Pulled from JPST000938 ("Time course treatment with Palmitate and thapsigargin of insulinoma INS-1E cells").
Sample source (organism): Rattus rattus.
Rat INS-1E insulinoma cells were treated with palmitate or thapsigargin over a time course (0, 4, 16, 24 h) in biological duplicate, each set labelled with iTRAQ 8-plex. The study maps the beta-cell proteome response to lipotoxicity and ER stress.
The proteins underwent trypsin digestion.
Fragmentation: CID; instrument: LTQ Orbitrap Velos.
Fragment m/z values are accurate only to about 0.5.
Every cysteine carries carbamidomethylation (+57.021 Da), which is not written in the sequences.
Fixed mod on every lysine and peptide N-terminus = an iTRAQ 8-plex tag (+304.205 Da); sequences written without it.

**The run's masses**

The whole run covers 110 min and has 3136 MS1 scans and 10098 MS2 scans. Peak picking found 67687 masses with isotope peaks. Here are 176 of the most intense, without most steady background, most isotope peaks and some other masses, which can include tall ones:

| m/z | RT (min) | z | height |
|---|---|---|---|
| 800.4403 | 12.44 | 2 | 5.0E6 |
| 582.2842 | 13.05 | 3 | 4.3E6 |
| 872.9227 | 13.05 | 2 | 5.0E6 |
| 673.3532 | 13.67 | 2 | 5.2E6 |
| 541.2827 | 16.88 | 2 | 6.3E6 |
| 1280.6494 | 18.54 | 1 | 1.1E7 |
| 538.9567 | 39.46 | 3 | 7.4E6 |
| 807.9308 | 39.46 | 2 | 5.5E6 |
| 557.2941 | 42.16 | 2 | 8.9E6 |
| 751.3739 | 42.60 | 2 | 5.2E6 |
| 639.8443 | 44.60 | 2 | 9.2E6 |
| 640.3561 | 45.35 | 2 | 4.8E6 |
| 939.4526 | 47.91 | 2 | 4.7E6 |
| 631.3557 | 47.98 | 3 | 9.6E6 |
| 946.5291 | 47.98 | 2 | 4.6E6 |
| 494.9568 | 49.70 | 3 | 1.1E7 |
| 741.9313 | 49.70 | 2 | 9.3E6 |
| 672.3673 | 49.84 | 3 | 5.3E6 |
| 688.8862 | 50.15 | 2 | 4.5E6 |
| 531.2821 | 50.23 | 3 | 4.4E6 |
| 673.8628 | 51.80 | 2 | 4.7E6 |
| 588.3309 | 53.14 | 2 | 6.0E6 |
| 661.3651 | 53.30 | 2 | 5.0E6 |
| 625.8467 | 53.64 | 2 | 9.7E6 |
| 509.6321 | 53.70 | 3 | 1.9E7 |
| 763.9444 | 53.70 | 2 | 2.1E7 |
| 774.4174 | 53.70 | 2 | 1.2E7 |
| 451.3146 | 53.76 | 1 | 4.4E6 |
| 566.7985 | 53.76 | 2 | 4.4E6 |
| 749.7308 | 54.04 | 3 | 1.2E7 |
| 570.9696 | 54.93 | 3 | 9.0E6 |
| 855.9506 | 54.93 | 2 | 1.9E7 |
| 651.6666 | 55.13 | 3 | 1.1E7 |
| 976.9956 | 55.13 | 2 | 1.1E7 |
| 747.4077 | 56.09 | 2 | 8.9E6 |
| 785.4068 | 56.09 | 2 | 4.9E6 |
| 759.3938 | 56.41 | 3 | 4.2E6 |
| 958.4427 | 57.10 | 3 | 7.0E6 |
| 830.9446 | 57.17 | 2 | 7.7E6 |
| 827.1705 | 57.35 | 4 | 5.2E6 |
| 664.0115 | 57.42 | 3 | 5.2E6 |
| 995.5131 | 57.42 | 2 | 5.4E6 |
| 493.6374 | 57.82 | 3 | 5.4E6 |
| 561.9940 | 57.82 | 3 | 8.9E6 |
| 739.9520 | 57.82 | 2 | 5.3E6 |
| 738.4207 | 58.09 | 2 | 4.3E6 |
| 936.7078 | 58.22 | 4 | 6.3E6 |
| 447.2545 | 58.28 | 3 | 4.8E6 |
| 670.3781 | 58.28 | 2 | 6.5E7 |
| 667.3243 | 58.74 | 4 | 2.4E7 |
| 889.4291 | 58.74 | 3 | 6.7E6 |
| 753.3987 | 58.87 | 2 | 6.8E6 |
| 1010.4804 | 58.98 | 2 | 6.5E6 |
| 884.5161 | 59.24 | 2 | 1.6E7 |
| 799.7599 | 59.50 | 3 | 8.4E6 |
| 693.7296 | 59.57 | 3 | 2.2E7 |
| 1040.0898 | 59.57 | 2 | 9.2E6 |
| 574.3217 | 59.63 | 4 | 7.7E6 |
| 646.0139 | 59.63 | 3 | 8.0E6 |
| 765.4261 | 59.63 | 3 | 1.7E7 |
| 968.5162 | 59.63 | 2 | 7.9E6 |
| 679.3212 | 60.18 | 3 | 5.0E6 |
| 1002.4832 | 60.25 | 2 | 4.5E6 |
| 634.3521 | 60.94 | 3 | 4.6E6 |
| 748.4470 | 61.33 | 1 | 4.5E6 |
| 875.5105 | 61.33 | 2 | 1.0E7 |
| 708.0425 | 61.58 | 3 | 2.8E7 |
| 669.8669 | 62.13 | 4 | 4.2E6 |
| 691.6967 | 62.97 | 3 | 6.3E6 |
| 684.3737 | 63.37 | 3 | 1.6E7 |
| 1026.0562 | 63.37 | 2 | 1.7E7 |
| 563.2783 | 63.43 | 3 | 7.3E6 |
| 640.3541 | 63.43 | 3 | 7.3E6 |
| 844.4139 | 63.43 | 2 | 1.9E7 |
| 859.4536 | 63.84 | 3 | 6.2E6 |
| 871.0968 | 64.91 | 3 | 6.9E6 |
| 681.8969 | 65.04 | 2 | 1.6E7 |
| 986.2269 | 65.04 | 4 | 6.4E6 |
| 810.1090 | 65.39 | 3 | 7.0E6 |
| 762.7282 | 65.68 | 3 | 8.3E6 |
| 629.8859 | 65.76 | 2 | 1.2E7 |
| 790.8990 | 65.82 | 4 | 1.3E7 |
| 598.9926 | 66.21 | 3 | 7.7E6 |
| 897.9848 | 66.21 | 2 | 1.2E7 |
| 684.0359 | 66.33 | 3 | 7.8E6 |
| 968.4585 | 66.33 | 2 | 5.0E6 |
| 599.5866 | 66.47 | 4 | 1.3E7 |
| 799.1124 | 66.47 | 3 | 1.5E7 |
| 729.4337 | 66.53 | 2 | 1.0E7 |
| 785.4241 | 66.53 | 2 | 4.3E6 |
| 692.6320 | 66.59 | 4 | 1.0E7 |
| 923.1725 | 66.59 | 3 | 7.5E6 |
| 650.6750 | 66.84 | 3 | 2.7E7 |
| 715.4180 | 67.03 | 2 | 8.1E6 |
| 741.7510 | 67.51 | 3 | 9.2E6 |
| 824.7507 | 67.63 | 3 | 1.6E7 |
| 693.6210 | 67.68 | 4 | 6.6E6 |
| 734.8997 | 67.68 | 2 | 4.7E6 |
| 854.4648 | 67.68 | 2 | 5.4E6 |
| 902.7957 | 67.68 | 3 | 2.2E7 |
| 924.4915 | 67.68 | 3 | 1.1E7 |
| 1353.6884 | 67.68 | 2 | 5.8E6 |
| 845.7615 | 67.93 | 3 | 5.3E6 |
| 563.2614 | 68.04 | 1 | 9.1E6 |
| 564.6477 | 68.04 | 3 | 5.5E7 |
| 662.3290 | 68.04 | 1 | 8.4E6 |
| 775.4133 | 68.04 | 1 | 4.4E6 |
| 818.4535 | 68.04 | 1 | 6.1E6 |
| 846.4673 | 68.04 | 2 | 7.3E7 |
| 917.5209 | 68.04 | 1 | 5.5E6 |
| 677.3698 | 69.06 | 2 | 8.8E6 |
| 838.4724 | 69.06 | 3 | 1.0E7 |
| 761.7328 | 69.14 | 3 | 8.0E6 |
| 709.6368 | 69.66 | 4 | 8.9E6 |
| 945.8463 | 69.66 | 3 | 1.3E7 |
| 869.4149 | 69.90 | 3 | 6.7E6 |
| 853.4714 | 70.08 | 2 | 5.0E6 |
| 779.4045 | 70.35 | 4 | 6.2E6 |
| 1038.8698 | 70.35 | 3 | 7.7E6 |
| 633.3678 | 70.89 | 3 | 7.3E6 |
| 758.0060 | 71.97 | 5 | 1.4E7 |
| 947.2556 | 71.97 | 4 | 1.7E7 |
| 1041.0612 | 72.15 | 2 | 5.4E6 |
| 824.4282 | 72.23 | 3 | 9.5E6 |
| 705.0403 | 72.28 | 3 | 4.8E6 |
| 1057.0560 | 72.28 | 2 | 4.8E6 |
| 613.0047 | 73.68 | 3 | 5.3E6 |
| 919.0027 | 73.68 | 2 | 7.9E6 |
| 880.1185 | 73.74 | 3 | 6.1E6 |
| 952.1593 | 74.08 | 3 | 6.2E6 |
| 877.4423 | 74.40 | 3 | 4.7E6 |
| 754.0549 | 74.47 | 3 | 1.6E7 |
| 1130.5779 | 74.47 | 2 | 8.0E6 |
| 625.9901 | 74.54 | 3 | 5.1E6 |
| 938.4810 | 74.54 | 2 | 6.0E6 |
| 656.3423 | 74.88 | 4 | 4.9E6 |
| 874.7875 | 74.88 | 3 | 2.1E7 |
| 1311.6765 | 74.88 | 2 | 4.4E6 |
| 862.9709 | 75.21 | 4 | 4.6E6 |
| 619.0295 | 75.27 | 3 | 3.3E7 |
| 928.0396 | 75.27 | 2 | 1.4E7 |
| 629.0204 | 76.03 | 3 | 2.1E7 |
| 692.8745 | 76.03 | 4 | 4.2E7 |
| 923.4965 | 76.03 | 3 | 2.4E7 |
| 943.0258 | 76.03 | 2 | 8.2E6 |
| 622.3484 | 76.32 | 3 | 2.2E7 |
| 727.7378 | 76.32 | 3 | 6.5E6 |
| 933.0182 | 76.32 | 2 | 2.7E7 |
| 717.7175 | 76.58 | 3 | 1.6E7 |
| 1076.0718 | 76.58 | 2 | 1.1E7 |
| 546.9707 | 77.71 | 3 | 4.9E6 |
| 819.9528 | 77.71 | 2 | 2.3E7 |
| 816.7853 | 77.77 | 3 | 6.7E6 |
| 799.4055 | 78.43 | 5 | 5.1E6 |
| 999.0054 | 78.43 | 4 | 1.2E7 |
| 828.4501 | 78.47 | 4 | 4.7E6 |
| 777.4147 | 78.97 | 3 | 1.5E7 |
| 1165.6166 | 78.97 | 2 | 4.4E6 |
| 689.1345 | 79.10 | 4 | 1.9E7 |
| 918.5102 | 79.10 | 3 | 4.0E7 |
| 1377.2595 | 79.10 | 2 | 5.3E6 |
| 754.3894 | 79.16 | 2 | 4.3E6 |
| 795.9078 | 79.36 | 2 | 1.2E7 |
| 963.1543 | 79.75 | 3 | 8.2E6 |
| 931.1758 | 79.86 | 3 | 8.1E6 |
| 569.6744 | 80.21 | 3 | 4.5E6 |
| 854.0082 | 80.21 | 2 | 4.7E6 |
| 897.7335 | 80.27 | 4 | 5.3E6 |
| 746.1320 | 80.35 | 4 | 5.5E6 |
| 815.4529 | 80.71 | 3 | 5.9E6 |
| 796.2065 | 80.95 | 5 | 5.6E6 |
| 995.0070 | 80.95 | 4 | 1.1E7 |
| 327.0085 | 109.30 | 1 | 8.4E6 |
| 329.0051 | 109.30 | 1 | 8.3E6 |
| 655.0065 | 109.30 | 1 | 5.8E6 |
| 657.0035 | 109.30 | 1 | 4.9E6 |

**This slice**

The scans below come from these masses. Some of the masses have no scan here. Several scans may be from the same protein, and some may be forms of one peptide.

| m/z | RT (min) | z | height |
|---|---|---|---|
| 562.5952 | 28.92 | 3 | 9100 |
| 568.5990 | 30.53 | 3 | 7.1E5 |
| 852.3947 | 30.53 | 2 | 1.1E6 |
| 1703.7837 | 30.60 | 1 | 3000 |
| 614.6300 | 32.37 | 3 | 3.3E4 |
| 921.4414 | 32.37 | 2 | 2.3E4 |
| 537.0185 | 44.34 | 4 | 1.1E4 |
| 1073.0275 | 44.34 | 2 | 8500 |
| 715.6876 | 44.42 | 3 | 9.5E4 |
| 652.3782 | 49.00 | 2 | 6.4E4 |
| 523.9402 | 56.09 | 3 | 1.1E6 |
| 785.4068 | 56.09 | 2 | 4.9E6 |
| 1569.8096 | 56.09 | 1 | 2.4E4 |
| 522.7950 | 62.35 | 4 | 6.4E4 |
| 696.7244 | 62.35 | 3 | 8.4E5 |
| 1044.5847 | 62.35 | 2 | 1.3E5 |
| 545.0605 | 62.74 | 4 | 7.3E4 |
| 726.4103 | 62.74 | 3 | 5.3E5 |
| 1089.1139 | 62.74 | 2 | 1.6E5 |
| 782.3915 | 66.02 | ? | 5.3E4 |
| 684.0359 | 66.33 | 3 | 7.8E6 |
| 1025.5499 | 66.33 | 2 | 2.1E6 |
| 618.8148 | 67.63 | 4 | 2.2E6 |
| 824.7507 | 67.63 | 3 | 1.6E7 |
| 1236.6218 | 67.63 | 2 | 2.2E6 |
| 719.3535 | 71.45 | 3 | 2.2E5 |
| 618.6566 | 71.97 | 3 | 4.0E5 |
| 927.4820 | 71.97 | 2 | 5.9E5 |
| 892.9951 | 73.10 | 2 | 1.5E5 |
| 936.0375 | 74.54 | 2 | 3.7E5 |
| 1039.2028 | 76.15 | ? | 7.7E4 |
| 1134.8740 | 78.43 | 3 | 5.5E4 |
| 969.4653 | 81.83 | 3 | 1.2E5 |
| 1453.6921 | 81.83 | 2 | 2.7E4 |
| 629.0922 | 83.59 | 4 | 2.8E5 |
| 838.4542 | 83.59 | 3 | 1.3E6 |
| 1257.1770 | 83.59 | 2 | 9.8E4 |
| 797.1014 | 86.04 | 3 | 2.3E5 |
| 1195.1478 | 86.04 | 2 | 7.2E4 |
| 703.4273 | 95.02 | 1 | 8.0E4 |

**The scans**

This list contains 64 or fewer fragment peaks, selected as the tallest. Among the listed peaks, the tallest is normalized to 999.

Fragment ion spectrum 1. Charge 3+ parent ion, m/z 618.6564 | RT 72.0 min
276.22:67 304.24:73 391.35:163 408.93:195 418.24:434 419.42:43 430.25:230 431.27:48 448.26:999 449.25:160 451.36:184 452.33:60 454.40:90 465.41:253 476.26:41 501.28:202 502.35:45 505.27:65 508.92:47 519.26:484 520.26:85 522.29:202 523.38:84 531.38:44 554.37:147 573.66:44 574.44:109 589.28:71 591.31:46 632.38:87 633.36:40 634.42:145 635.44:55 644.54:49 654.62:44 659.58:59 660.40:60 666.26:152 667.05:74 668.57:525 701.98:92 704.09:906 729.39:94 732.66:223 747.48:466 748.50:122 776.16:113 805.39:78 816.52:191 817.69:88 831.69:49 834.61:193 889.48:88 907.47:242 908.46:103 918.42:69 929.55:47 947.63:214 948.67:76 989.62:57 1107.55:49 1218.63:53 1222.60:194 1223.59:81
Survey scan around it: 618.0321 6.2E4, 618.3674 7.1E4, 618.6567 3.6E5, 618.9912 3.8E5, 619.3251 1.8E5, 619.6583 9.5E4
Ions assigned: 304.24 y2; 391.35 y3; 448.26 y4; 519.26 y5; 632.38 y6; 907.47 y8; 454.40 y8++; 418.24 b1; 505.27 b2; 634.42 b3; 834.61 b5; 947.63 b6; 1222.60 b8; 668.57 b9++; 704.09 b10++; 732.66 b11++; 776.16 b12++; 430.25 y4-H2O; 501.28 y5-H2O; 816.52 b5-H2O; 929.55 b6-H2O; 659.58 b9-H2O++; 554.37 y10++ or b7++; 729.39 y7-H2O or b4-H2O; 747.48 b4 or y7; 419.42 b1 isotope; 449.25 y4 isotope; 502.35 y5-H2O isotope; 520.26 y5 isotope; 633.36 y6 isotope; 635.44 b3 isotope; 817.69 b5-H2O isotope; 908.46 y8 isotope; 948.67 b6 isotope; 1223.59 b8 isotope
Candidate: ISELSLCDLAGSER - confident
Protein: Kinesin-like protein (Kif20a, A6J2V3, Rattus norvegicus)

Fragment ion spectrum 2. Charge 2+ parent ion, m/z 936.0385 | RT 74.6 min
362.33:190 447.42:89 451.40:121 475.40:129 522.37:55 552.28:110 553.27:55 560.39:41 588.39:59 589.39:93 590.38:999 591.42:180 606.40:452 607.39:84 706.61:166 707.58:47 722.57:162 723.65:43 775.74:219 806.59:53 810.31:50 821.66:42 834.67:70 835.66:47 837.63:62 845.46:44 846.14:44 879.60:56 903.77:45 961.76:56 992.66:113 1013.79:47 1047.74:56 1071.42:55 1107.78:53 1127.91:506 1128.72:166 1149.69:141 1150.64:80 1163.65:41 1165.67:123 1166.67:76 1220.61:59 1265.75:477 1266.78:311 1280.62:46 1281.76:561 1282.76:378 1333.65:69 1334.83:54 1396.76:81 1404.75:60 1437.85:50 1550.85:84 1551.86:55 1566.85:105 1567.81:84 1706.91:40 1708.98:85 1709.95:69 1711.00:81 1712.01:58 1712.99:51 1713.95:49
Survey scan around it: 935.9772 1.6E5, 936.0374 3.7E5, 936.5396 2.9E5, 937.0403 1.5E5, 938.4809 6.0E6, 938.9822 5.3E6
Ions assigned: no assignments
Candidate: unassigned

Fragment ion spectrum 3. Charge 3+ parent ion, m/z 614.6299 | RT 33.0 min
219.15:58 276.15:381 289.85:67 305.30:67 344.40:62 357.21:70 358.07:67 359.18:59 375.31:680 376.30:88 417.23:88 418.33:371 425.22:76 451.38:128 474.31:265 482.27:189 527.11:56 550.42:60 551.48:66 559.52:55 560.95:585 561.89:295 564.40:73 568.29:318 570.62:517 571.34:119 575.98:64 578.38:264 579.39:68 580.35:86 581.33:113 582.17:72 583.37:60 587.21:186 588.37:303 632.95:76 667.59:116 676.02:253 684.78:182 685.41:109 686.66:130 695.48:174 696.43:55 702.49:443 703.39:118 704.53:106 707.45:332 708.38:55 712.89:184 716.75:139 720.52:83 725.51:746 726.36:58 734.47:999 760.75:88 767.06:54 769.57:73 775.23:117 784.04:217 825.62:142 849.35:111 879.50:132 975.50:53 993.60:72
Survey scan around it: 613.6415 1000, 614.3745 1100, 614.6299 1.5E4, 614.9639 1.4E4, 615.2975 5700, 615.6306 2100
Ions assigned: 276.15 y2; 375.31 y3; 474.31 y4; 588.37 y5; 702.49 y6; 849.35 y7; 425.22 y7++; 482.27 y8++; 568.29 y10++; 632.95 y11++; 712.89 y12++; 418.33 b1; 578.38 b2; 707.45 b3; 879.50 b5; 993.60 b6; 570.62 b7++; 684.78 b9++; 734.47 b10++; 784.04 b11++; 357.21 y3-H2O; 975.50 b6-H2O; 676.02 b9-H2O++; 725.51 b10-H2O++; 825.62 b12-H2O++; 550.42 a2; 376.30 y3 isotope; 579.39 b2 isotope; 703.39 y6 isotope; 708.38 b3 isotope
Candidate: LCEN[+0.9840]GNM[+15.9949]NNVVTR - probable
Protein: Ubiquitin carboxyl-terminal hydrolase 15 (Usp15, Q9R085, Rattus norvegicus)

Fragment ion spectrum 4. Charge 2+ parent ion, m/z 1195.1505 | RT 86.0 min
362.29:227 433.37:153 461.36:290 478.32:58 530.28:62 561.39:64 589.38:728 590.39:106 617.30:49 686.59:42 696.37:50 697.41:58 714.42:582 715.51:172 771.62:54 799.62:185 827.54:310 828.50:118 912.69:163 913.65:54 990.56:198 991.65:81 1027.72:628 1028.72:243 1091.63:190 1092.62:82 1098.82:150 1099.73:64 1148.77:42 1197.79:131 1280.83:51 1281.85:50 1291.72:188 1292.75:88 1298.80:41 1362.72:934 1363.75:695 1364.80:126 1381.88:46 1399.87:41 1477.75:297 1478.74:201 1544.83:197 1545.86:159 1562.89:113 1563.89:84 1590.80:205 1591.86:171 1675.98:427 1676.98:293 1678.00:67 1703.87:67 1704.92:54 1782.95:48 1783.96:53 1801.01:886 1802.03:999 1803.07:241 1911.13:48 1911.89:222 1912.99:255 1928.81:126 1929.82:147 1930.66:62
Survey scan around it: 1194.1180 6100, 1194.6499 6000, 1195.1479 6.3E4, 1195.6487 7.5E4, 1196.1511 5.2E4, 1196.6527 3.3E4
Ions assigned: 530.28 y4; 617.30 y5; 714.42 y6; 827.54 y7; 990.56 y8; 1091.63 y9; 1291.72 y11; 1362.72 y12; 1477.75 y13; 1590.80 y14; 1703.87 y15; 1801.01 y16; 362.29 b1; 461.36 b2; 589.38 b3; 686.59 b4; 799.62 b5; 912.69 b6; 1027.72 b7; 1098.82 b8; 1197.79 b9; 1298.80 b10; 1399.87 b11; 1562.89 b12; 1675.98 b13; 696.37 y6-H2O; 697.41 y6-NH3; 1782.95 y16-H2O; 1911.13 y17-H2O; 1280.83 b10-H2O; 1381.88 b11-H2O; 561.39 a3; 771.62 a5; 433.37 a2 or y3; 590.39 b3 isotope; 715.51 y6 isotope; 828.50 y7 isotope; 913.65 b6 isotope; 991.65 y8 isotope; 1028.72 b7 isotope; 1092.62 y9 isotope; 1099.73 b8 isotope; 1292.75 y11 isotope; 1363.75 y12 isotope; 1478.74 y13 isotope; 1563.89 b12 isotope; 1591.86 y14 isotope; 1676.98 b13 isotope; 1704.92 y15 isotope; 1802.03 y16 isotope
Candidate: GVQPLLDAVTTYLPSPEER - confident
Protein: Ribosome-releasing factor 2, mitochondrial (Gfm2, Q5BJP6, Rattus norvegicus)

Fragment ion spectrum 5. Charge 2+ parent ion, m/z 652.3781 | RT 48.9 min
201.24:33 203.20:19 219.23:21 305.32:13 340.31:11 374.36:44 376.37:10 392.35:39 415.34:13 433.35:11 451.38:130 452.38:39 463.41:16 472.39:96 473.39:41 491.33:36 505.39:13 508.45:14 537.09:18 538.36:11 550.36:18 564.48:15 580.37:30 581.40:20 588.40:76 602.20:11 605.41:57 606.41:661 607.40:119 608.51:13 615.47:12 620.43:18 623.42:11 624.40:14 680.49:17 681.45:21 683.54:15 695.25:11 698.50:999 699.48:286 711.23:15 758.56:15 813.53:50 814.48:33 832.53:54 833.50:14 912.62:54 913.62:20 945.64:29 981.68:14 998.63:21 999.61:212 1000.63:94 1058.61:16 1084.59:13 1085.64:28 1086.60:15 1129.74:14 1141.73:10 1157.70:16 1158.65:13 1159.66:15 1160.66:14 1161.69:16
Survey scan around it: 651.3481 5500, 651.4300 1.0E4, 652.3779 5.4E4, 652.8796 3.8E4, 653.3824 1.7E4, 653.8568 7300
Ions assigned: 472.39 y4; 698.50 y6; 813.53 y7; 912.62 y8; 392.35 b1; 491.33 b2; 606.41 b3; 832.53 b5; 945.64 b6; 681.45 y6-NH3; 588.40 b3-H2O; 607.40 b3 isotope; 699.48 y6 isotope; 833.50 b5 isotope; 913.62 y8 isotope
Candidate: SVDPEIIAR - confident
Protein: ATP-dependent zinc metalloprotease YME1L1 (Yme1l1, Q925S8, Rattus norvegicus)

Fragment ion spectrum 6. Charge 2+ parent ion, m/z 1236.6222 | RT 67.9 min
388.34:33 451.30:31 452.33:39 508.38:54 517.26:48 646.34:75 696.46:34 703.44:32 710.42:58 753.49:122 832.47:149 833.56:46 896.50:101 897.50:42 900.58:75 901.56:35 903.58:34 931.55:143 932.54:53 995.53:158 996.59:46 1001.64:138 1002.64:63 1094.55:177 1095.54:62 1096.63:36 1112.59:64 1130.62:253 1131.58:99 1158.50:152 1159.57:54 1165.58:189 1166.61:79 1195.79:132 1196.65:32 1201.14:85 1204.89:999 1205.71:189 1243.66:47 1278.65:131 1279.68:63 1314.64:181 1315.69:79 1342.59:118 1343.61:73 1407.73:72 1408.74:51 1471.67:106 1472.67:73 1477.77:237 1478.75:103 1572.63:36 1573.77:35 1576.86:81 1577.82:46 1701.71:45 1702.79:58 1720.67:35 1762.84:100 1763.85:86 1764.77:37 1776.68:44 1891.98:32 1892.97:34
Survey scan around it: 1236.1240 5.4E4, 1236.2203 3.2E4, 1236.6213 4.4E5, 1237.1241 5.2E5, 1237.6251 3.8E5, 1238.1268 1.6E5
Ions assigned: 451.30 y1; 508.38 y2; 696.46 y4; 753.49 y5; 900.58 y6; 1001.64 y7; 1130.62 y8; 1243.66 y9; 1314.64 y10; 1477.77 y11; 1576.86 y12; 1762.84 y14; 1891.98 y15; 452.33 b1; 710.42 b3; 896.50 b5; 995.53 b6; 1158.50 b7; 1342.59 b9; 1471.67 b10; 1572.63 b11; 1776.68 b13; 1112.59 y8-H2O; 1701.71 b12-H2O; 897.50 b5 isotope; 901.56 y6 isotope; 996.59 b6 isotope; 1002.64 y7 isotope; 1131.58 y8 isotope; 1159.57 b7 isotope; 1315.69 y10 isotope; 1343.61 b9 isotope; 1472.67 b10 isotope; 1478.75 y11 isotope; 1573.77 b11 isotope; 1577.82 y12 isotope; 1763.85 y14 isotope; 1892.97 y15 isotope
Candidate: M[+15.9949]EEGEVYAIETFGSTGK - confident
Protein: Methionine aminopeptidase 2 (Metap2, P38062, Rattus norvegicus)

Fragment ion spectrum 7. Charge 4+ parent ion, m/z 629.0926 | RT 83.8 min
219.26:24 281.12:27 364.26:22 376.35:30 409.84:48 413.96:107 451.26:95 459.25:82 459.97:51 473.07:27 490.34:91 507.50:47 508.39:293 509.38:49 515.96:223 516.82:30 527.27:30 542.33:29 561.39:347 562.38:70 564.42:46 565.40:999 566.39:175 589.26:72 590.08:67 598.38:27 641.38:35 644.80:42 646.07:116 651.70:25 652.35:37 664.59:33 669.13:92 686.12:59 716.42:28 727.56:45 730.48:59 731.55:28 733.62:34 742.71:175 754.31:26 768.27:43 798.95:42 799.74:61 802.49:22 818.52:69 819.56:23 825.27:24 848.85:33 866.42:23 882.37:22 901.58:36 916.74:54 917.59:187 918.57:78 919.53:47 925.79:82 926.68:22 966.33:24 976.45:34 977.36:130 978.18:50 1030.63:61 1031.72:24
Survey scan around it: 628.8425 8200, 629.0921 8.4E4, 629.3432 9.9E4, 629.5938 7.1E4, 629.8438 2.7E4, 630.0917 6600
Ions assigned: 451.26 y1; 508.39 y2; 565.40 y3; 664.59 y4; 669.13 y10++; 742.71 y11++; 798.95 y12++; 977.36 y15++; 561.39 b3; 818.52 b5; 917.59 b6; 459.25 b6++; 1030.63 b7; 515.96 b7++; 646.07 b9++; 925.79 b14++; 641.38 b4-NH3; 509.38 y2 isotope; 562.38 b3 isotope; 566.39 y3 isotope; 819.56 b5 isotope; 918.57 b6 isotope; 1031.72 b7 isotope
Candidate: ANAPCVIFIDELDSVGGK - confident
Protein: ATP-dependent zinc metalloprotease YME1L1 (Yme1l1, Q925S8, Rattus norvegicus)

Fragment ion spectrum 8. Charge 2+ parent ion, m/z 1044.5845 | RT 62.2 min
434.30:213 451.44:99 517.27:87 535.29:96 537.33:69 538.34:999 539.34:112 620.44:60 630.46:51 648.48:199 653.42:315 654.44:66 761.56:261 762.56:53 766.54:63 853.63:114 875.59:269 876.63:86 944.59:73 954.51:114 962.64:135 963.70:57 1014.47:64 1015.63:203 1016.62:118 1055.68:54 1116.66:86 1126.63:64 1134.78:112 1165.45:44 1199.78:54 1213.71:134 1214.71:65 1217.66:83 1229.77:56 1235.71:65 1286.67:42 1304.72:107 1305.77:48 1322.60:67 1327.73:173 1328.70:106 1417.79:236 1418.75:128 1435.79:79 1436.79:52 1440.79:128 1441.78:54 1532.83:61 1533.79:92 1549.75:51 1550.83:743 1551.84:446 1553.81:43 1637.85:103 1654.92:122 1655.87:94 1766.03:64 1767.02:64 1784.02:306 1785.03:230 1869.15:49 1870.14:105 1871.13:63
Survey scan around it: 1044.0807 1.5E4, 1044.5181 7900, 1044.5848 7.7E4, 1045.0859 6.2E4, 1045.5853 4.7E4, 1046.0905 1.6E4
Ions assigned: 451.44 y1; 538.34 y2; 653.42 y3; 766.54 y4; 853.63 y5; 954.51 y6; 1055.68 y7; 1126.63 y8; 1213.71 y9; 1327.73 y10; 1440.79 y11; 1553.81 y12; 1654.92 y13; 434.30 b1; 535.29 b2; 648.48 b3; 761.56 b4; 875.59 b5; 962.64 b6; 1134.78 b8; 1235.71 b9; 1435.79 b11; 1550.83 b12; 1637.85 b13; 517.27 b2-H2O; 630.46 b3-H2O; 944.59 b6-H2O; 1015.63 b7-H2O; 1116.66 b8-H2O; 1217.66 b9-H2O; 1304.72 b10-H2O; 1417.79 b11-H2O; 1532.83 b12-H2O; 1533.79 b12-NH3; 620.44 a3; 539.34 y2 isotope; 654.44 y3 isotope; 762.56 b4 isotope; 876.63 b5 isotope; 963.70 b6 isotope; 1214.71 y9 isotope; 1328.70 y10 isotope; 1418.75 b11-H2O isotope; 1436.79 b11 isotope; 1441.78 y11 isotope; 1551.84 b12 isotope; 1655.87 y13 isotope
Candidate: ETLLNSATTSLN[+0.9840]SK - confident
Protein: T-complex protein 1 subunit delta (Cct4, Q7TPB1, Rattus norvegicus)

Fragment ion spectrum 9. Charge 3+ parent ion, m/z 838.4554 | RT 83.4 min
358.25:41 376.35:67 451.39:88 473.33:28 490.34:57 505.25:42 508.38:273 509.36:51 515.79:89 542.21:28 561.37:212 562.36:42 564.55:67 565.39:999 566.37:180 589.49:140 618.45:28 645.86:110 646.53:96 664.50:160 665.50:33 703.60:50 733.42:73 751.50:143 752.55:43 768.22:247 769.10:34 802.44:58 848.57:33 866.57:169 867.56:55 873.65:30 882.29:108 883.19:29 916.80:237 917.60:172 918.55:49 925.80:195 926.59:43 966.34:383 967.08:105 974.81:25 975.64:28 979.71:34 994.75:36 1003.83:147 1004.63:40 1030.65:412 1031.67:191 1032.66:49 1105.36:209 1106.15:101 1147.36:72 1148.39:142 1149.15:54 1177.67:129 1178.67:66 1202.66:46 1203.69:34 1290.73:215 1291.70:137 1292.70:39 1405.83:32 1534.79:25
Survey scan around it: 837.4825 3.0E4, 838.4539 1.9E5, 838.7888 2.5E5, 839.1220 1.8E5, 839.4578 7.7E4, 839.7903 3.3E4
Same neutral mass as scan 7, at another charge and at about the same time. Shared peaks include that scan's b7, b7++, b9++, b14++, y1, y2, y3 and y4.
Ions assigned: 451.39 y1; 508.38 y2; 565.39 y3; 664.50 y4; 751.50 y5; 866.57 y6; 979.71 y7; 561.37 b3; 1030.65 b7; 515.79 b7++; 1177.67 b8; 589.49 b8++; 1290.73 b9; 645.86 b9++; 1405.83 b10; 703.60 b10++; 1534.79 b11; 768.22 b11++; 882.29 b13++; 925.80 b14++; 473.33 b2-NH3; 966.34 b15-H2O++; 1003.83 b16++ or y16-H2O++; 509.36 y2 isotope; 562.36 b3 isotope; 566.37 y3 isotope; 665.50 y4 isotope; 752.55 y5 isotope; 867.56 y6 isotope; 1031.67 b7 isotope; 1178.67 b8 isotope; 1291.70 b9 isotope
Candidate: ANAPCVIFIDELDSVGGK - confident
Protein: ATP-dependent zinc metalloprotease YME1L1 (Yme1l1, Q925S8, Rattus norvegicus)

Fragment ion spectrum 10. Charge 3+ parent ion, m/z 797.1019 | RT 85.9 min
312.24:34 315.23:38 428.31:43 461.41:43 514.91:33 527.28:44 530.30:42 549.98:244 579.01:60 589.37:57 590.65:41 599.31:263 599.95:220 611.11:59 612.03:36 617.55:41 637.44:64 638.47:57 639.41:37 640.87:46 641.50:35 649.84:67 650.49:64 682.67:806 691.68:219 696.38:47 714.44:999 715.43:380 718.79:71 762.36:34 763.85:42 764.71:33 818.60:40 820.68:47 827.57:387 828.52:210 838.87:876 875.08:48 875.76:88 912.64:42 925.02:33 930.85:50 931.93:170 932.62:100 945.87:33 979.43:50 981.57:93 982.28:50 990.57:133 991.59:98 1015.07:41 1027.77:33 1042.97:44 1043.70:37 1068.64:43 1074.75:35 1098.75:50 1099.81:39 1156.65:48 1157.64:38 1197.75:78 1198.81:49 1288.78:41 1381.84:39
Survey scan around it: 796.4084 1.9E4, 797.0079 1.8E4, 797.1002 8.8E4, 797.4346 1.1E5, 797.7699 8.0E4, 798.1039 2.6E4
Same neutral mass as scan 4, in a different charge state and at about the same time. Recurring here: scan 4's b6, b7, b8, b9, y4, y6, y7 and y8.
Ions assigned: 530.30 y4; 714.44 y6; 827.57 y7; 990.57 y8; 461.41 b2; 589.37 b3; 912.64 b6; 1027.77 b7; 1098.75 b8; 549.98 b8++; 1197.75 b9; 838.87 b13++; 1043.70 b17++; 696.38 y6-H2O; 1381.84 b11-H2O; 691.68 b11-H2O++; 599.31 y5-H2O or b9++; 715.43 y6 isotope; 828.52 y7 isotope; 991.59 y8 isotope; 1099.81 b8 isotope; 1198.81 b9 isotope
Candidate: GVQPLLDAVTTYLPSPEER - confident
Protein: Ribosome-releasing factor 2, mitochondrial (Gfm2, Q5BJP6, Rattus norvegicus)

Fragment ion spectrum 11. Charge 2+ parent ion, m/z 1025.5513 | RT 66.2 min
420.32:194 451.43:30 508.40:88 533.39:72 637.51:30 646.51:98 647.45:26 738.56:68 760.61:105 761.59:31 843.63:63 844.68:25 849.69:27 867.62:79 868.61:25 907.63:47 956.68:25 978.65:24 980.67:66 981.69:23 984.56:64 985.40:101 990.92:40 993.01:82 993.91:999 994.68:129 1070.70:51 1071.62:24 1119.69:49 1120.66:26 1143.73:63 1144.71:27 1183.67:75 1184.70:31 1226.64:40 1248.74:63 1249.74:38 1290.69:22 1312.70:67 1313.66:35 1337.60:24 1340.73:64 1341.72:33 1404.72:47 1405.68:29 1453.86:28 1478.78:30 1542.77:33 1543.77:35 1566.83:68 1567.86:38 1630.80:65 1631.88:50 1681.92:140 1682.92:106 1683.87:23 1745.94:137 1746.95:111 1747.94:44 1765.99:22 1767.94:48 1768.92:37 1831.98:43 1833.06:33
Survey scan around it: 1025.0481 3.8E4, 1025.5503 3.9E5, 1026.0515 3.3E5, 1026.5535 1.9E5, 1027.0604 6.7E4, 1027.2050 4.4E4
Ions assigned: 451.43 y1; 508.40 y2; 637.51 y3; 738.56 y4; 867.62 y5; 980.67 y6; 1143.73 y7; 1290.69 y8; 1404.72 y9; 420.32 b1; 533.39 b2; 646.51 b3; 760.61 b4; 907.63 b5; 1070.70 b6; 1183.67 b7; 1312.70 b8; 1542.77 b10; 647.45 b3 isotope; 761.59 b4 isotope; 868.61 y5 isotope; 981.69 y6 isotope; 1071.62 b6 isotope; 1144.71 y7 isotope; 1184.70 b7 isotope; 1313.66 b8 isotope; 1405.68 y9 isotope; 1543.77 b10 isotope
Candidate: DLLNM[+15.9949]YIETEGK - confident
Protein: Heat shock protein 105 kDa (Hsph1, Q66HA8, Rattus norvegicus)

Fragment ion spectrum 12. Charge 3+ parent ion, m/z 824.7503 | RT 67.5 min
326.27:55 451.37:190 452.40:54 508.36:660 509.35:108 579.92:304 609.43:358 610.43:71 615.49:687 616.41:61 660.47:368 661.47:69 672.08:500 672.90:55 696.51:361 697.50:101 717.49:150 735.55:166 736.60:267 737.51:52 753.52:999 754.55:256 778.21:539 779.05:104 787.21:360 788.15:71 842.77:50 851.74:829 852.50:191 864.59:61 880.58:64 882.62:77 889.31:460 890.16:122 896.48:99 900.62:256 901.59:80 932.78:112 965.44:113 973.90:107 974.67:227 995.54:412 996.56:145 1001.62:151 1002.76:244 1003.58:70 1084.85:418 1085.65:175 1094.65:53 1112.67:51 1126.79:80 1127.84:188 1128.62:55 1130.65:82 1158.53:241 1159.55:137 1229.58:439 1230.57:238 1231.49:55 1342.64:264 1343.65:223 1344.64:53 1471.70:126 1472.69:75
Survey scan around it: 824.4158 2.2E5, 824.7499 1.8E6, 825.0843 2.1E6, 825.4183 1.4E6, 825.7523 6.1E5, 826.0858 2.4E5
The same neutral mass as scan 6, at another charge and at about the same time. Recurring here: that scan's b10, y1, y2, y4, y5, y6, y7 and y8.
Ions assigned: 451.37 y1; 508.36 y2; 609.43 y3; 696.51 y4; 753.52 y5; 900.62 y6; 1001.62 y7; 1130.65 y8; 896.48 b5; 995.54 b6; 1158.53 b7; 579.92 b7++; 1229.58 b8; 615.49 b8++; 1342.64 b9; 672.08 b9++; 1471.70 b10; 736.60 b10++; 787.21 b11++; 889.31 b13++; 932.78 b14++; 735.55 y5-H2O; 1112.67 y8-H2O; 778.21 b11-H2O++; 851.74 b12-H2O++; 973.90 b15-H2O++; 1002.76 b16-H2O++ or y16-NH3++; 509.35 y2 isotope; 610.43 y3 isotope; 697.50 y4 isotope; 754.55 y5 isotope; 901.59 y6 isotope; 996.56 b6 isotope; 1159.55 b7 isotope; 1230.57 b8 isotope; 1343.65 b9 isotope; 1472.69 b10 isotope
Candidate: M[+15.9949]EEGEVYAIETFGSTGK - confident
Protein: Methionine aminopeptidase 2 (Metap2, P38062, Rattus norvegicus)

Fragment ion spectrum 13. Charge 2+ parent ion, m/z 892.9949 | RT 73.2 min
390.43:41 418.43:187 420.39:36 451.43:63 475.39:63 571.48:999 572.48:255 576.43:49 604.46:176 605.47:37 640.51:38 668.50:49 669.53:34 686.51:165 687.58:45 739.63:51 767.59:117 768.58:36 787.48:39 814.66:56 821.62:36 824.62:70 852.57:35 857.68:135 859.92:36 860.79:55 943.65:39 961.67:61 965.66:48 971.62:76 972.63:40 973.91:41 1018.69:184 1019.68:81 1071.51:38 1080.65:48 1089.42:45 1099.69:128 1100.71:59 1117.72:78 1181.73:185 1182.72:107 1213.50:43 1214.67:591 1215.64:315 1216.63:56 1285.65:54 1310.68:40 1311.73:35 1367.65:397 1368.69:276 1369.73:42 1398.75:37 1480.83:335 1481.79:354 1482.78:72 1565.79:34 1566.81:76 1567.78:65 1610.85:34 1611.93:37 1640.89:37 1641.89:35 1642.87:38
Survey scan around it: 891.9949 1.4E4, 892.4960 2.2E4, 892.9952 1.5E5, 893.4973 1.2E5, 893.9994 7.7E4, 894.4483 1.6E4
Ions assigned: 571.48 y5; 686.51 y6; 814.66 y7; 961.67 y8; 1018.69 y9; 1181.73 y10; 1310.68 y11; 1367.65 y12; 418.43 b1; 475.39 b2; 604.46 b3; 767.59 b4; 824.62 b5; 971.62 b6; 1099.69 b7; 1214.67 b8; 1285.65 b9; 1398.75 b10; 1610.85 b12; 668.50 y6-H2O; 390.43 a1; 576.43 a3; 739.63 a4; 572.48 y5 isotope; 605.47 b3 isotope; 687.58 y6 isotope; 768.58 b4 isotope; 972.63 b6 isotope; 1019.68 y9 isotope; 1100.71 b7 isotope; 1182.72 y10 isotope; 1215.64 b8 isotope; 1311.73 y11 isotope; 1368.69 y12 isotope; 1611.93 b12 isotope
Candidate: LGEYGFQN[+0.9840]ALIVR - possible; or LGEYGFQN[+0.9840]AILVR - possible
Protein: Albumin (ALB, P02769, Bos taurus), a common contaminant

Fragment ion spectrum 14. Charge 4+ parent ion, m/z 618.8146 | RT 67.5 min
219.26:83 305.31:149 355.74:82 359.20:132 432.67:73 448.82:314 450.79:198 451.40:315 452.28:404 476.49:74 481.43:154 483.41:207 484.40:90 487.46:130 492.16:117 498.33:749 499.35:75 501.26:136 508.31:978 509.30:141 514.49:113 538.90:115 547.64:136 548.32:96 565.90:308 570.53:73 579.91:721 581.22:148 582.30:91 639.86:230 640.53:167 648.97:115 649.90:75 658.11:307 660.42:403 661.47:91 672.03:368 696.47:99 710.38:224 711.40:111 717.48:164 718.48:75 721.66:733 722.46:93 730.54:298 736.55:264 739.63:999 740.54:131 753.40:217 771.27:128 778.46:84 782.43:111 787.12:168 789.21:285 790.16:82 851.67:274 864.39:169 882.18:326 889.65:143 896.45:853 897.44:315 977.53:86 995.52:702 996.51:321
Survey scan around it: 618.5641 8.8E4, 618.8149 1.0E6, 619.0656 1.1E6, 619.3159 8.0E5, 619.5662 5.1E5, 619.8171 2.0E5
The same neutral mass as scan 12, in a different charge state and at about the same time. Recurring here: that scan's b6, b9++, b10++, b11++, y1, y2, y4 and y5.
Ions assigned: 451.40 y1; 508.31 y2; 305.31 y3++; 696.47 y4; 753.40 y5; 450.79 y6++; 565.90 y8++; 658.11 y10++; 739.63 y11++; 789.21 y12++; 882.18 y14++; 452.28 b1; 710.38 b3; 896.45 b5; 995.52 b6; 672.03 b9++; 736.55 b10++; 787.12 b11++; 730.54 y11-H2O++; 977.53 b6-H2O; 851.67 b12-H2O++; 509.30 y2 isotope; 711.40 b3 isotope; 897.44 b5 isotope; 996.51 b6 isotope
Candidate: M[+15.9949]EEGEVYAIETFGSTGK - confident
Protein: Methionine aminopeptidase 2 (Metap2, P38062, Rattus norvegicus)

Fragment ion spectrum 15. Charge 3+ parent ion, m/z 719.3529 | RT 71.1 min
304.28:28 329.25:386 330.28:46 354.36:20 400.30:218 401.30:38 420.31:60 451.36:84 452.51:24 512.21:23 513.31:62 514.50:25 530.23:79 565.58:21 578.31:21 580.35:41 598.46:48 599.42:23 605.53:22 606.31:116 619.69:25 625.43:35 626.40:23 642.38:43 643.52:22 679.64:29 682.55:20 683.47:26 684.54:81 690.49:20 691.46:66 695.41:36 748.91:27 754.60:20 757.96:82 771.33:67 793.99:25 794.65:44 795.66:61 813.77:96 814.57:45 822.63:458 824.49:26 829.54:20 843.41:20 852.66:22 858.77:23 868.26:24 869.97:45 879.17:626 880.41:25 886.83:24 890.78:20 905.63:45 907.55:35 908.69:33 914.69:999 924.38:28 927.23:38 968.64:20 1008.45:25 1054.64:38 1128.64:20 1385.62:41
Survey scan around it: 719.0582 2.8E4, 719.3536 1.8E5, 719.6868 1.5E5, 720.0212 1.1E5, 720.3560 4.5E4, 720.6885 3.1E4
Ions assigned: 329.25 y3; 400.30 y4; 513.31 y5; 642.38 y6; 771.33 y7; 1008.45 b6; 1385.62 b9; 757.96 b10++; 822.63 b11++; 879.17 b12++; 914.69 b13++; 684.54 b9-H2O++; 813.77 b11-H2O++ or b11-NH3++; 401.30 y4 isotope; 514.50 y5 isotope; 643.52 y6 isotope
Candidate: SLGW[+31.9898]VEM[+15.9949]TEEELAPGR - unlikely
Protein: Amyloid beta precursor protein binding family B member 1 (Apbb1, P46933, Rattus norvegicus), if the peptide is right

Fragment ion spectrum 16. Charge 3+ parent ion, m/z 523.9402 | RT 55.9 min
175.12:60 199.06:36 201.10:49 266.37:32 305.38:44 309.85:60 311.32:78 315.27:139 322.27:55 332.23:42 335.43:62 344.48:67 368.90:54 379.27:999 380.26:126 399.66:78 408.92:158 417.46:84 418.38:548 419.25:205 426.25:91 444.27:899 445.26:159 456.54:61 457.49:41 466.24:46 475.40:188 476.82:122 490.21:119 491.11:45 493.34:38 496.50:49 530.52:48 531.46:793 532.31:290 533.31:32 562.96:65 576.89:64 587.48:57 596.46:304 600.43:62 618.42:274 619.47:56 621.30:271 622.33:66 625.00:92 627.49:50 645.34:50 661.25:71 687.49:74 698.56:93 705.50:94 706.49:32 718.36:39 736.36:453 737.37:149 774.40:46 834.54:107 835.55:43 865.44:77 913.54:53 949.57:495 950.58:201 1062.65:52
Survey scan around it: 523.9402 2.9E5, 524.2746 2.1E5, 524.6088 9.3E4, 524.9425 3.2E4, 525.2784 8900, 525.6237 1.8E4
Ions assigned: 175.12 y1; 322.27 y2; 379.27 y3; 621.30 y5; 311.32 y5++; 736.36 y6; 368.90 y6++; 865.44 y7; 476.82 y8++; 576.89 y10++; 418.38 b1; 531.46 b2; 618.42 b3; 705.50 b4; 834.54 b5; 949.57 b6; 475.40 b6++; 1062.65 b7; 596.46 b8++; 625.00 b9++; 698.56 b10++; 490.21 y4-H2O; 718.36 y6-H2O; 600.43 b3-H2O; 687.49 b4-H2O; 408.92 b5-H2O++; 380.26 y3 isotope; 419.25 b1 isotope; 491.11 y4-H2O isotope; 532.31 b2 isotope; 619.47 b3 isotope; 622.33 y5 isotope; 706.49 b4 isotope; 737.37 y6 isotope; 835.55 b5 isotope; 950.58 b6 isotope
Candidate: LLSSEDIEGM[+15.9949]R - confident
Protein: Methionine aminopeptidase (Metap1, D3ZE72, Rattus norvegicus)

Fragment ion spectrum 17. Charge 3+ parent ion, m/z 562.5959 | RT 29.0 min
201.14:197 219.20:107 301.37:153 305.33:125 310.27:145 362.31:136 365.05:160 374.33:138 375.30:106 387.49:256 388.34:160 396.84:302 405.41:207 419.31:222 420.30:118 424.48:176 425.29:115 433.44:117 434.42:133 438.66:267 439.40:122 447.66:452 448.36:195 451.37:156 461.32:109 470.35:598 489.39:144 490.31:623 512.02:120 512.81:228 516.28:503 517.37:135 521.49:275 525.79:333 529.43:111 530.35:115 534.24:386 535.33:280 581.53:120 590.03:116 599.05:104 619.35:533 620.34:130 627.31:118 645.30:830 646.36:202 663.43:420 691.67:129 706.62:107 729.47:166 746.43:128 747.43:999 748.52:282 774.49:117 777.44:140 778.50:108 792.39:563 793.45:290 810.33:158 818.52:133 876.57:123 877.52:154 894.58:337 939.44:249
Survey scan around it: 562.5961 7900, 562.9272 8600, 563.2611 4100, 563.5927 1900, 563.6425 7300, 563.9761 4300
Ions assigned: no assignments
Candidate: unidentified

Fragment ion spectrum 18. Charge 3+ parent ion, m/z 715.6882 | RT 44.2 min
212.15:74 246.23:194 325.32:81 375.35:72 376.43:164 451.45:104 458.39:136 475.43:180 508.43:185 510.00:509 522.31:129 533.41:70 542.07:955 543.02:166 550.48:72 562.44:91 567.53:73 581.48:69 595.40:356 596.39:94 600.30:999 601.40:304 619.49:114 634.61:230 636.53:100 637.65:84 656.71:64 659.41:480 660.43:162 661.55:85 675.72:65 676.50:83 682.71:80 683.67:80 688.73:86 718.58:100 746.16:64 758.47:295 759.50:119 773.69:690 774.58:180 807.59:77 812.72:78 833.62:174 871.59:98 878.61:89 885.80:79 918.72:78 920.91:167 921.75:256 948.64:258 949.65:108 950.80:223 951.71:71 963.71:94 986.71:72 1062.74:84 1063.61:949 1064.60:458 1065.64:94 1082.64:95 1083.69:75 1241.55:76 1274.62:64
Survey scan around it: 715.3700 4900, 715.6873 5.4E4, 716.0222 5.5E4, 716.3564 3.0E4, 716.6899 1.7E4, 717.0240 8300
Ions assigned: 246.23 y2; 375.35 y3; 522.31 y4; 659.41 y5; 758.47 y6; 871.59 y7; 1082.64 y9; 542.07 y9++; 510.00 y13+++; 376.43 b1; 475.43 b2; 562.44 b3; 619.49 b4; 718.58 b5; 833.62 b6; 948.64 b7; 1063.61 b8; 1274.62 b10; 812.72 b13++; 950.80 b15++; 660.43 y5 isotope; 759.50 y6 isotope; 949.65 b7 isotope; 1064.60 b8 isotope; 1083.69 y9 isotope
Candidate: AVSGVDDDPNLVHM[+15.9949]EAR - confident
Protein: Sortilin-related VPS10 domain containing receptor 2 (Sorcs2, D3ZW09, Rattus norvegicus)

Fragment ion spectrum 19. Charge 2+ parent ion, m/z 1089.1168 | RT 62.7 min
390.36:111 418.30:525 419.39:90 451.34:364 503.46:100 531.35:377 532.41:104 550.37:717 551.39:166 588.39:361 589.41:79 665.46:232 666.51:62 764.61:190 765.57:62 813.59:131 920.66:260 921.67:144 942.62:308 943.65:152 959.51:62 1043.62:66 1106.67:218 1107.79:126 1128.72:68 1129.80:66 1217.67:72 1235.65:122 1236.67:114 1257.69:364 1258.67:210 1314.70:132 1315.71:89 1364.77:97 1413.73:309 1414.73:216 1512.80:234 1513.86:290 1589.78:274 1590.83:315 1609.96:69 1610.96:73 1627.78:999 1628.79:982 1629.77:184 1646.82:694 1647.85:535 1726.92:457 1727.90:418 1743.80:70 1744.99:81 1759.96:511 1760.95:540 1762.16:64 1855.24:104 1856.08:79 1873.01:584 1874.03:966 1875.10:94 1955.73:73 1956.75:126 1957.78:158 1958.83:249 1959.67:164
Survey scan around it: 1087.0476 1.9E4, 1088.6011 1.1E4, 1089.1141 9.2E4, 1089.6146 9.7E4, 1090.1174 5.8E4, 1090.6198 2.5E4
Ions assigned: 451.34 y1; 550.37 y2; 665.46 y3; 764.61 y4; 920.66 y6; 1106.67 y8; 1235.65 y9; 1364.77 y10; 1589.78 y12; 1646.82 y13; 1759.96 y14; 418.30 b1; 531.35 b2; 588.39 b3; 813.59 b5; 942.62 b6; 1128.72 b8; 1257.69 b9; 1314.70 b10; 1413.73 b11; 1512.80 b12; 1627.78 b13; 1726.92 b14; 1217.67 y9-H2O; 1609.96 b13-H2O; 390.36 a1; 503.46 a2; 1043.62 a7; 419.39 b1 isotope; 551.39 y2 isotope; 589.41 b3 isotope; 666.51 y3 isotope; 765.57 y4 isotope; 921.67 y6 isotope; 943.65 b6 isotope; 1107.79 y8 isotope; 1236.67 y9 isotope; 1258.67 b9 isotope; 1315.71 b10 isotope; 1414.73 b11 isotope; 1590.83 y12 isotope; 1628.79 b13 isotope; 1647.85 y13 isotope; 1727.90 b14 isotope; 1760.95 y14 isotope
Candidate: LLGPQEEGEGVVDVK - confident
Protein: Peroxisomal membrane protein PEX14 (Pex14, Q642G4, Rattus norvegicus)

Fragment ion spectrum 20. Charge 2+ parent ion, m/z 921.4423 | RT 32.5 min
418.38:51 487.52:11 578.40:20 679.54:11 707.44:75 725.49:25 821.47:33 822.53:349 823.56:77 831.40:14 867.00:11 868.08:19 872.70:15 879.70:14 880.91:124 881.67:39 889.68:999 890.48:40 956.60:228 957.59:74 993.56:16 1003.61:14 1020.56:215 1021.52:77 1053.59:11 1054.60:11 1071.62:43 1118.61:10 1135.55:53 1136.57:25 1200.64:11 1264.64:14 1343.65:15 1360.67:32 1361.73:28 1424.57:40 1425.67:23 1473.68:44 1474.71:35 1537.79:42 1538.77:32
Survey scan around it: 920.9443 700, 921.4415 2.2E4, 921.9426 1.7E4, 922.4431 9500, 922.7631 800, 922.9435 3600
The same neutral mass as scan 3, in a different charge state and at about the same time. Shared peaks include that scan's b1, b2, b3 and b6.
Ions assigned: 1020.56 y9; 1135.55 y10; 1424.57 y12; 418.38 b1; 578.40 b2; 707.44 b3; 822.53 b4; 993.56 b6; 823.56 b4 isotope; 1021.52 y9 isotope; 1136.57 y10 isotope; 1425.67 y12 isotope
Candidate: LCEN[+0.9840]GNM[+15.9949]NNVVTR - probable
Protein: Ubiquitin carboxyl-terminal hydrolase 15 (Usp15, Q9R085, Rattus norvegicus)

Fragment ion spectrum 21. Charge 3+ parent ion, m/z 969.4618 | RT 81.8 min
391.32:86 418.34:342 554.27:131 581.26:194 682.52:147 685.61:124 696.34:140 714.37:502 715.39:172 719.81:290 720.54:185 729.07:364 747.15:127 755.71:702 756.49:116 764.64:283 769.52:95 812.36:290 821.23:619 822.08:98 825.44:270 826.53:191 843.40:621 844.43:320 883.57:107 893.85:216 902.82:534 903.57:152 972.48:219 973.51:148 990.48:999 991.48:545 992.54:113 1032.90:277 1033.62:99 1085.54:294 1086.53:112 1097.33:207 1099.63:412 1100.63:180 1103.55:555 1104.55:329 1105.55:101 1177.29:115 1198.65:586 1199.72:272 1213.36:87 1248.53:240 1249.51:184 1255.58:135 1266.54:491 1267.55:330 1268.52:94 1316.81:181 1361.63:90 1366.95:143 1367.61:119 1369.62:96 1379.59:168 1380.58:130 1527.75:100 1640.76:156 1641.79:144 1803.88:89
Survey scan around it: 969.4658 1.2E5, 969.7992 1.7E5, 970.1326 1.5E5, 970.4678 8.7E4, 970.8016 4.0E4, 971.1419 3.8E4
Ions assigned: 391.32 y3; 554.27 y4; 714.37 y5; 843.40 y6; 990.48 y7; 1103.55 y8; 1266.54 y9; 1379.59 y10; 418.34 b1; 682.52 b3; 883.57 b6; 1099.63 b8; 1198.65 b9; 1255.58 b10; 1369.62 b11; 685.61 b11++; 729.07 b12++; 1527.75 b13; 764.64 b13++; 1640.76 b14; 821.23 b14++; 1803.88 b15; 902.82 b15++; 1032.90 b17++; 1097.33 b18++; 1177.29 b19++; 1366.95 b22++; 696.34 y5-H2O; 825.44 y6-H2O; 972.48 y7-H2O; 1085.54 y8-H2O; 1248.53 y9-H2O; 1361.63 y10-H2O; 755.71 b13-H2O++; 769.52 b4 or y12++; 715.39 y5 isotope; 844.43 y6 isotope; 973.51 y7-H2O isotope; 991.48 y7 isotope; 1100.63 b8 isotope; 1104.55 y8 isotope; 1199.72 b9 isotope; 1249.51 y9-H2O isotope; 1267.55 y9 isotope; 1380.58 y10 isotope; 1641.79 b14 isotope
Candidate: IYTSGGSEVGNSALYLFECYDTR - confident
Protein: Kelch-like protein 7 (Klhl7, Q5XHZ6, Rattus norvegicus)

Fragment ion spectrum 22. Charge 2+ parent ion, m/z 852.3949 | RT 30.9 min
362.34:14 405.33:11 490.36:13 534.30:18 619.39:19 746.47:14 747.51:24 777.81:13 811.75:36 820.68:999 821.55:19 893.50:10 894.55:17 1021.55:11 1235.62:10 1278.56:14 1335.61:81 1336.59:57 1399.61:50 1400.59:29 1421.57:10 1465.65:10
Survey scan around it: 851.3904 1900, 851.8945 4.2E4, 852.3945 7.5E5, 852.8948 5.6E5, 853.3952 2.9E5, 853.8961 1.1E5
Ions assigned: 405.33 y3; 534.30 y4; 362.34 b1; 490.36 b3; 619.39 b4; 747.51 b5; 894.55 b6
Candidate: GGAEQFM[+15.9949]EETER - probable
Protein: T-complex protein 1 subunit eta (Cct7, A0A8I6AR12, Rattus norvegicus)

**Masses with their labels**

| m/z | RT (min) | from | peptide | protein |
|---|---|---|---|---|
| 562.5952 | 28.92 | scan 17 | no label | - |
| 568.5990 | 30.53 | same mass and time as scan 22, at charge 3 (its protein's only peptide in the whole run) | GGAEQFM[+15.9949]EETER | Cct7 (rests on one peptide) |
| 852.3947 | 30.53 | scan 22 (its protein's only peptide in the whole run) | GGAEQFM[+15.9949]EETER | Cct7 (rests on one peptide) |
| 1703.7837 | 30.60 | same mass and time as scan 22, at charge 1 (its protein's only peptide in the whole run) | GGAEQFM[+15.9949]EETER | Cct7 (rests on one peptide) |
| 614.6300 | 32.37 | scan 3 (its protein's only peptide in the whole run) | LCEN[+0.9840]GNM[+15.9949]NNVVTR | Usp15 (rests on one peptide) |
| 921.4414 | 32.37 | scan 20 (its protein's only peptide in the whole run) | LCEN[+0.9840]GNM[+15.9949]NNVVTR | Usp15 (rests on one peptide) |
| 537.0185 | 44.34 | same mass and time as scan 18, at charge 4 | AVSGVDDDPNLVHM[+15.9949]EAR | Sorcs2 |
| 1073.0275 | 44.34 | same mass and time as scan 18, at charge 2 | AVSGVDDDPNLVHM[+15.9949]EAR | Sorcs2 |
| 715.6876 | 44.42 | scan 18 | AVSGVDDDPNLVHM[+15.9949]EAR | Sorcs2 |
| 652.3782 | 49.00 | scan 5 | SVDPEIIAR | Yme1l1 |
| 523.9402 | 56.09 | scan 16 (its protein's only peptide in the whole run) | LLSSEDIEGM[+15.9949]R | Metap1 (rests on one peptide) |
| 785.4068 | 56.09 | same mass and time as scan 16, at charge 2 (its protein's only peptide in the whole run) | LLSSEDIEGM[+15.9949]R | Metap1 (rests on one peptide) |
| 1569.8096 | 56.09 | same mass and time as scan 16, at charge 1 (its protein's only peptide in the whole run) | LLSSEDIEGM[+15.9949]R | Metap1 (rests on one peptide) |
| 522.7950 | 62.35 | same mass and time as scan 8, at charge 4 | ETLLNSATTSLN[+0.9840]SK | Cct4 |
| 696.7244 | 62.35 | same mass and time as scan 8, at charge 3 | ETLLNSATTSLN[+0.9840]SK | Cct4 |
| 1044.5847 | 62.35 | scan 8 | ETLLNSATTSLN[+0.9840]SK | Cct4 |
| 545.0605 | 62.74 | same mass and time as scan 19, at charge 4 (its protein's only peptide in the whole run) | LLGPQEEGEGVVDVK | Pex14 (rests on one peptide) |
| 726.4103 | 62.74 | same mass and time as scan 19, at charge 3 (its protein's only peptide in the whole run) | LLGPQEEGEGVVDVK | Pex14 (rests on one peptide) |
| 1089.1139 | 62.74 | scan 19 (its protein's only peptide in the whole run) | LLGPQEEGEGVVDVK | Pex14 (rests on one peptide) |
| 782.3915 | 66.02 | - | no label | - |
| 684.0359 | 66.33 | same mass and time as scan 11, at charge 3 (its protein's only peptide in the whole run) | DLLNM[+15.9949]YIETEGK | Hsph1 (rests on one peptide) |
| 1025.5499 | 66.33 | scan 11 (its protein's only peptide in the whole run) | DLLNM[+15.9949]YIETEGK | Hsph1 (rests on one peptide) |
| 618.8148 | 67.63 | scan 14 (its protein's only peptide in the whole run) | M[+15.9949]EEGEVYAIETFGSTGK | Metap2 (rests on one peptide) |
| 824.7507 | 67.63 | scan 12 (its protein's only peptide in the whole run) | M[+15.9949]EEGEVYAIETFGSTGK | Metap2 (rests on one peptide) |
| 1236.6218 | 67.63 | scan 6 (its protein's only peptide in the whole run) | M[+15.9949]EEGEVYAIETFGSTGK | Metap2 (rests on one peptide) |
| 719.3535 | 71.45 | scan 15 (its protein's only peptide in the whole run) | SLGW[+31.9898]VEM[+15.9949]TEEELAPGR (only a guess) | Apbb1, if the peptide is right (rests on one peptide) |
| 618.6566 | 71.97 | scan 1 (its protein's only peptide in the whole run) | ISELSLCDLAGSER | Kif20a (rests on one peptide) |
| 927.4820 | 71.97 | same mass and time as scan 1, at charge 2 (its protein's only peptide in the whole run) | ISELSLCDLAGSER | Kif20a (rests on one peptide) |
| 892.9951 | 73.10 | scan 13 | LGEYGFQN[+0.9840]ALIVR (I or L uncertain) | ALB of Bos taurus, a contaminant |
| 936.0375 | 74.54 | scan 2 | no label | - |
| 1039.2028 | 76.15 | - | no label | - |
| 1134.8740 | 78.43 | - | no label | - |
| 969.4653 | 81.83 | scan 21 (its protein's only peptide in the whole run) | IYTSGGSEVGNSALYLFECYDTR | Klhl7 (rests on one peptide) |
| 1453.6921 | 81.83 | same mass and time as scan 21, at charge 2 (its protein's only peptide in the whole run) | IYTSGGSEVGNSALYLFECYDTR | Klhl7 (rests on one peptide) |
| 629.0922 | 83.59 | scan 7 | ANAPCVIFIDELDSVGGK | Yme1l1 |
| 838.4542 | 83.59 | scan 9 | ANAPCVIFIDELDSVGGK | Yme1l1 |
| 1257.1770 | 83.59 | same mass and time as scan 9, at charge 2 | ANAPCVIFIDELDSVGGK | Yme1l1 |
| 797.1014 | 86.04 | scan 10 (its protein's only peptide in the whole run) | GVQPLLDAVTTYLPSPEER | Gfm2 (rests on one peptide) |
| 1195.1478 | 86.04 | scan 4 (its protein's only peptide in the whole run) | GVQPLLDAVTTYLPSPEER | Gfm2 (rests on one peptide) |
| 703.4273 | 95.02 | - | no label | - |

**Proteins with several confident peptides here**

- Scans 5, 7 and 9: 2 peptides of ATP-dependent zinc metalloprotease YME1L1 (Yme1l1, Q925S8, Rattus norvegicus). These scans cover residues 371-388 and 470-478 of its 715 residues.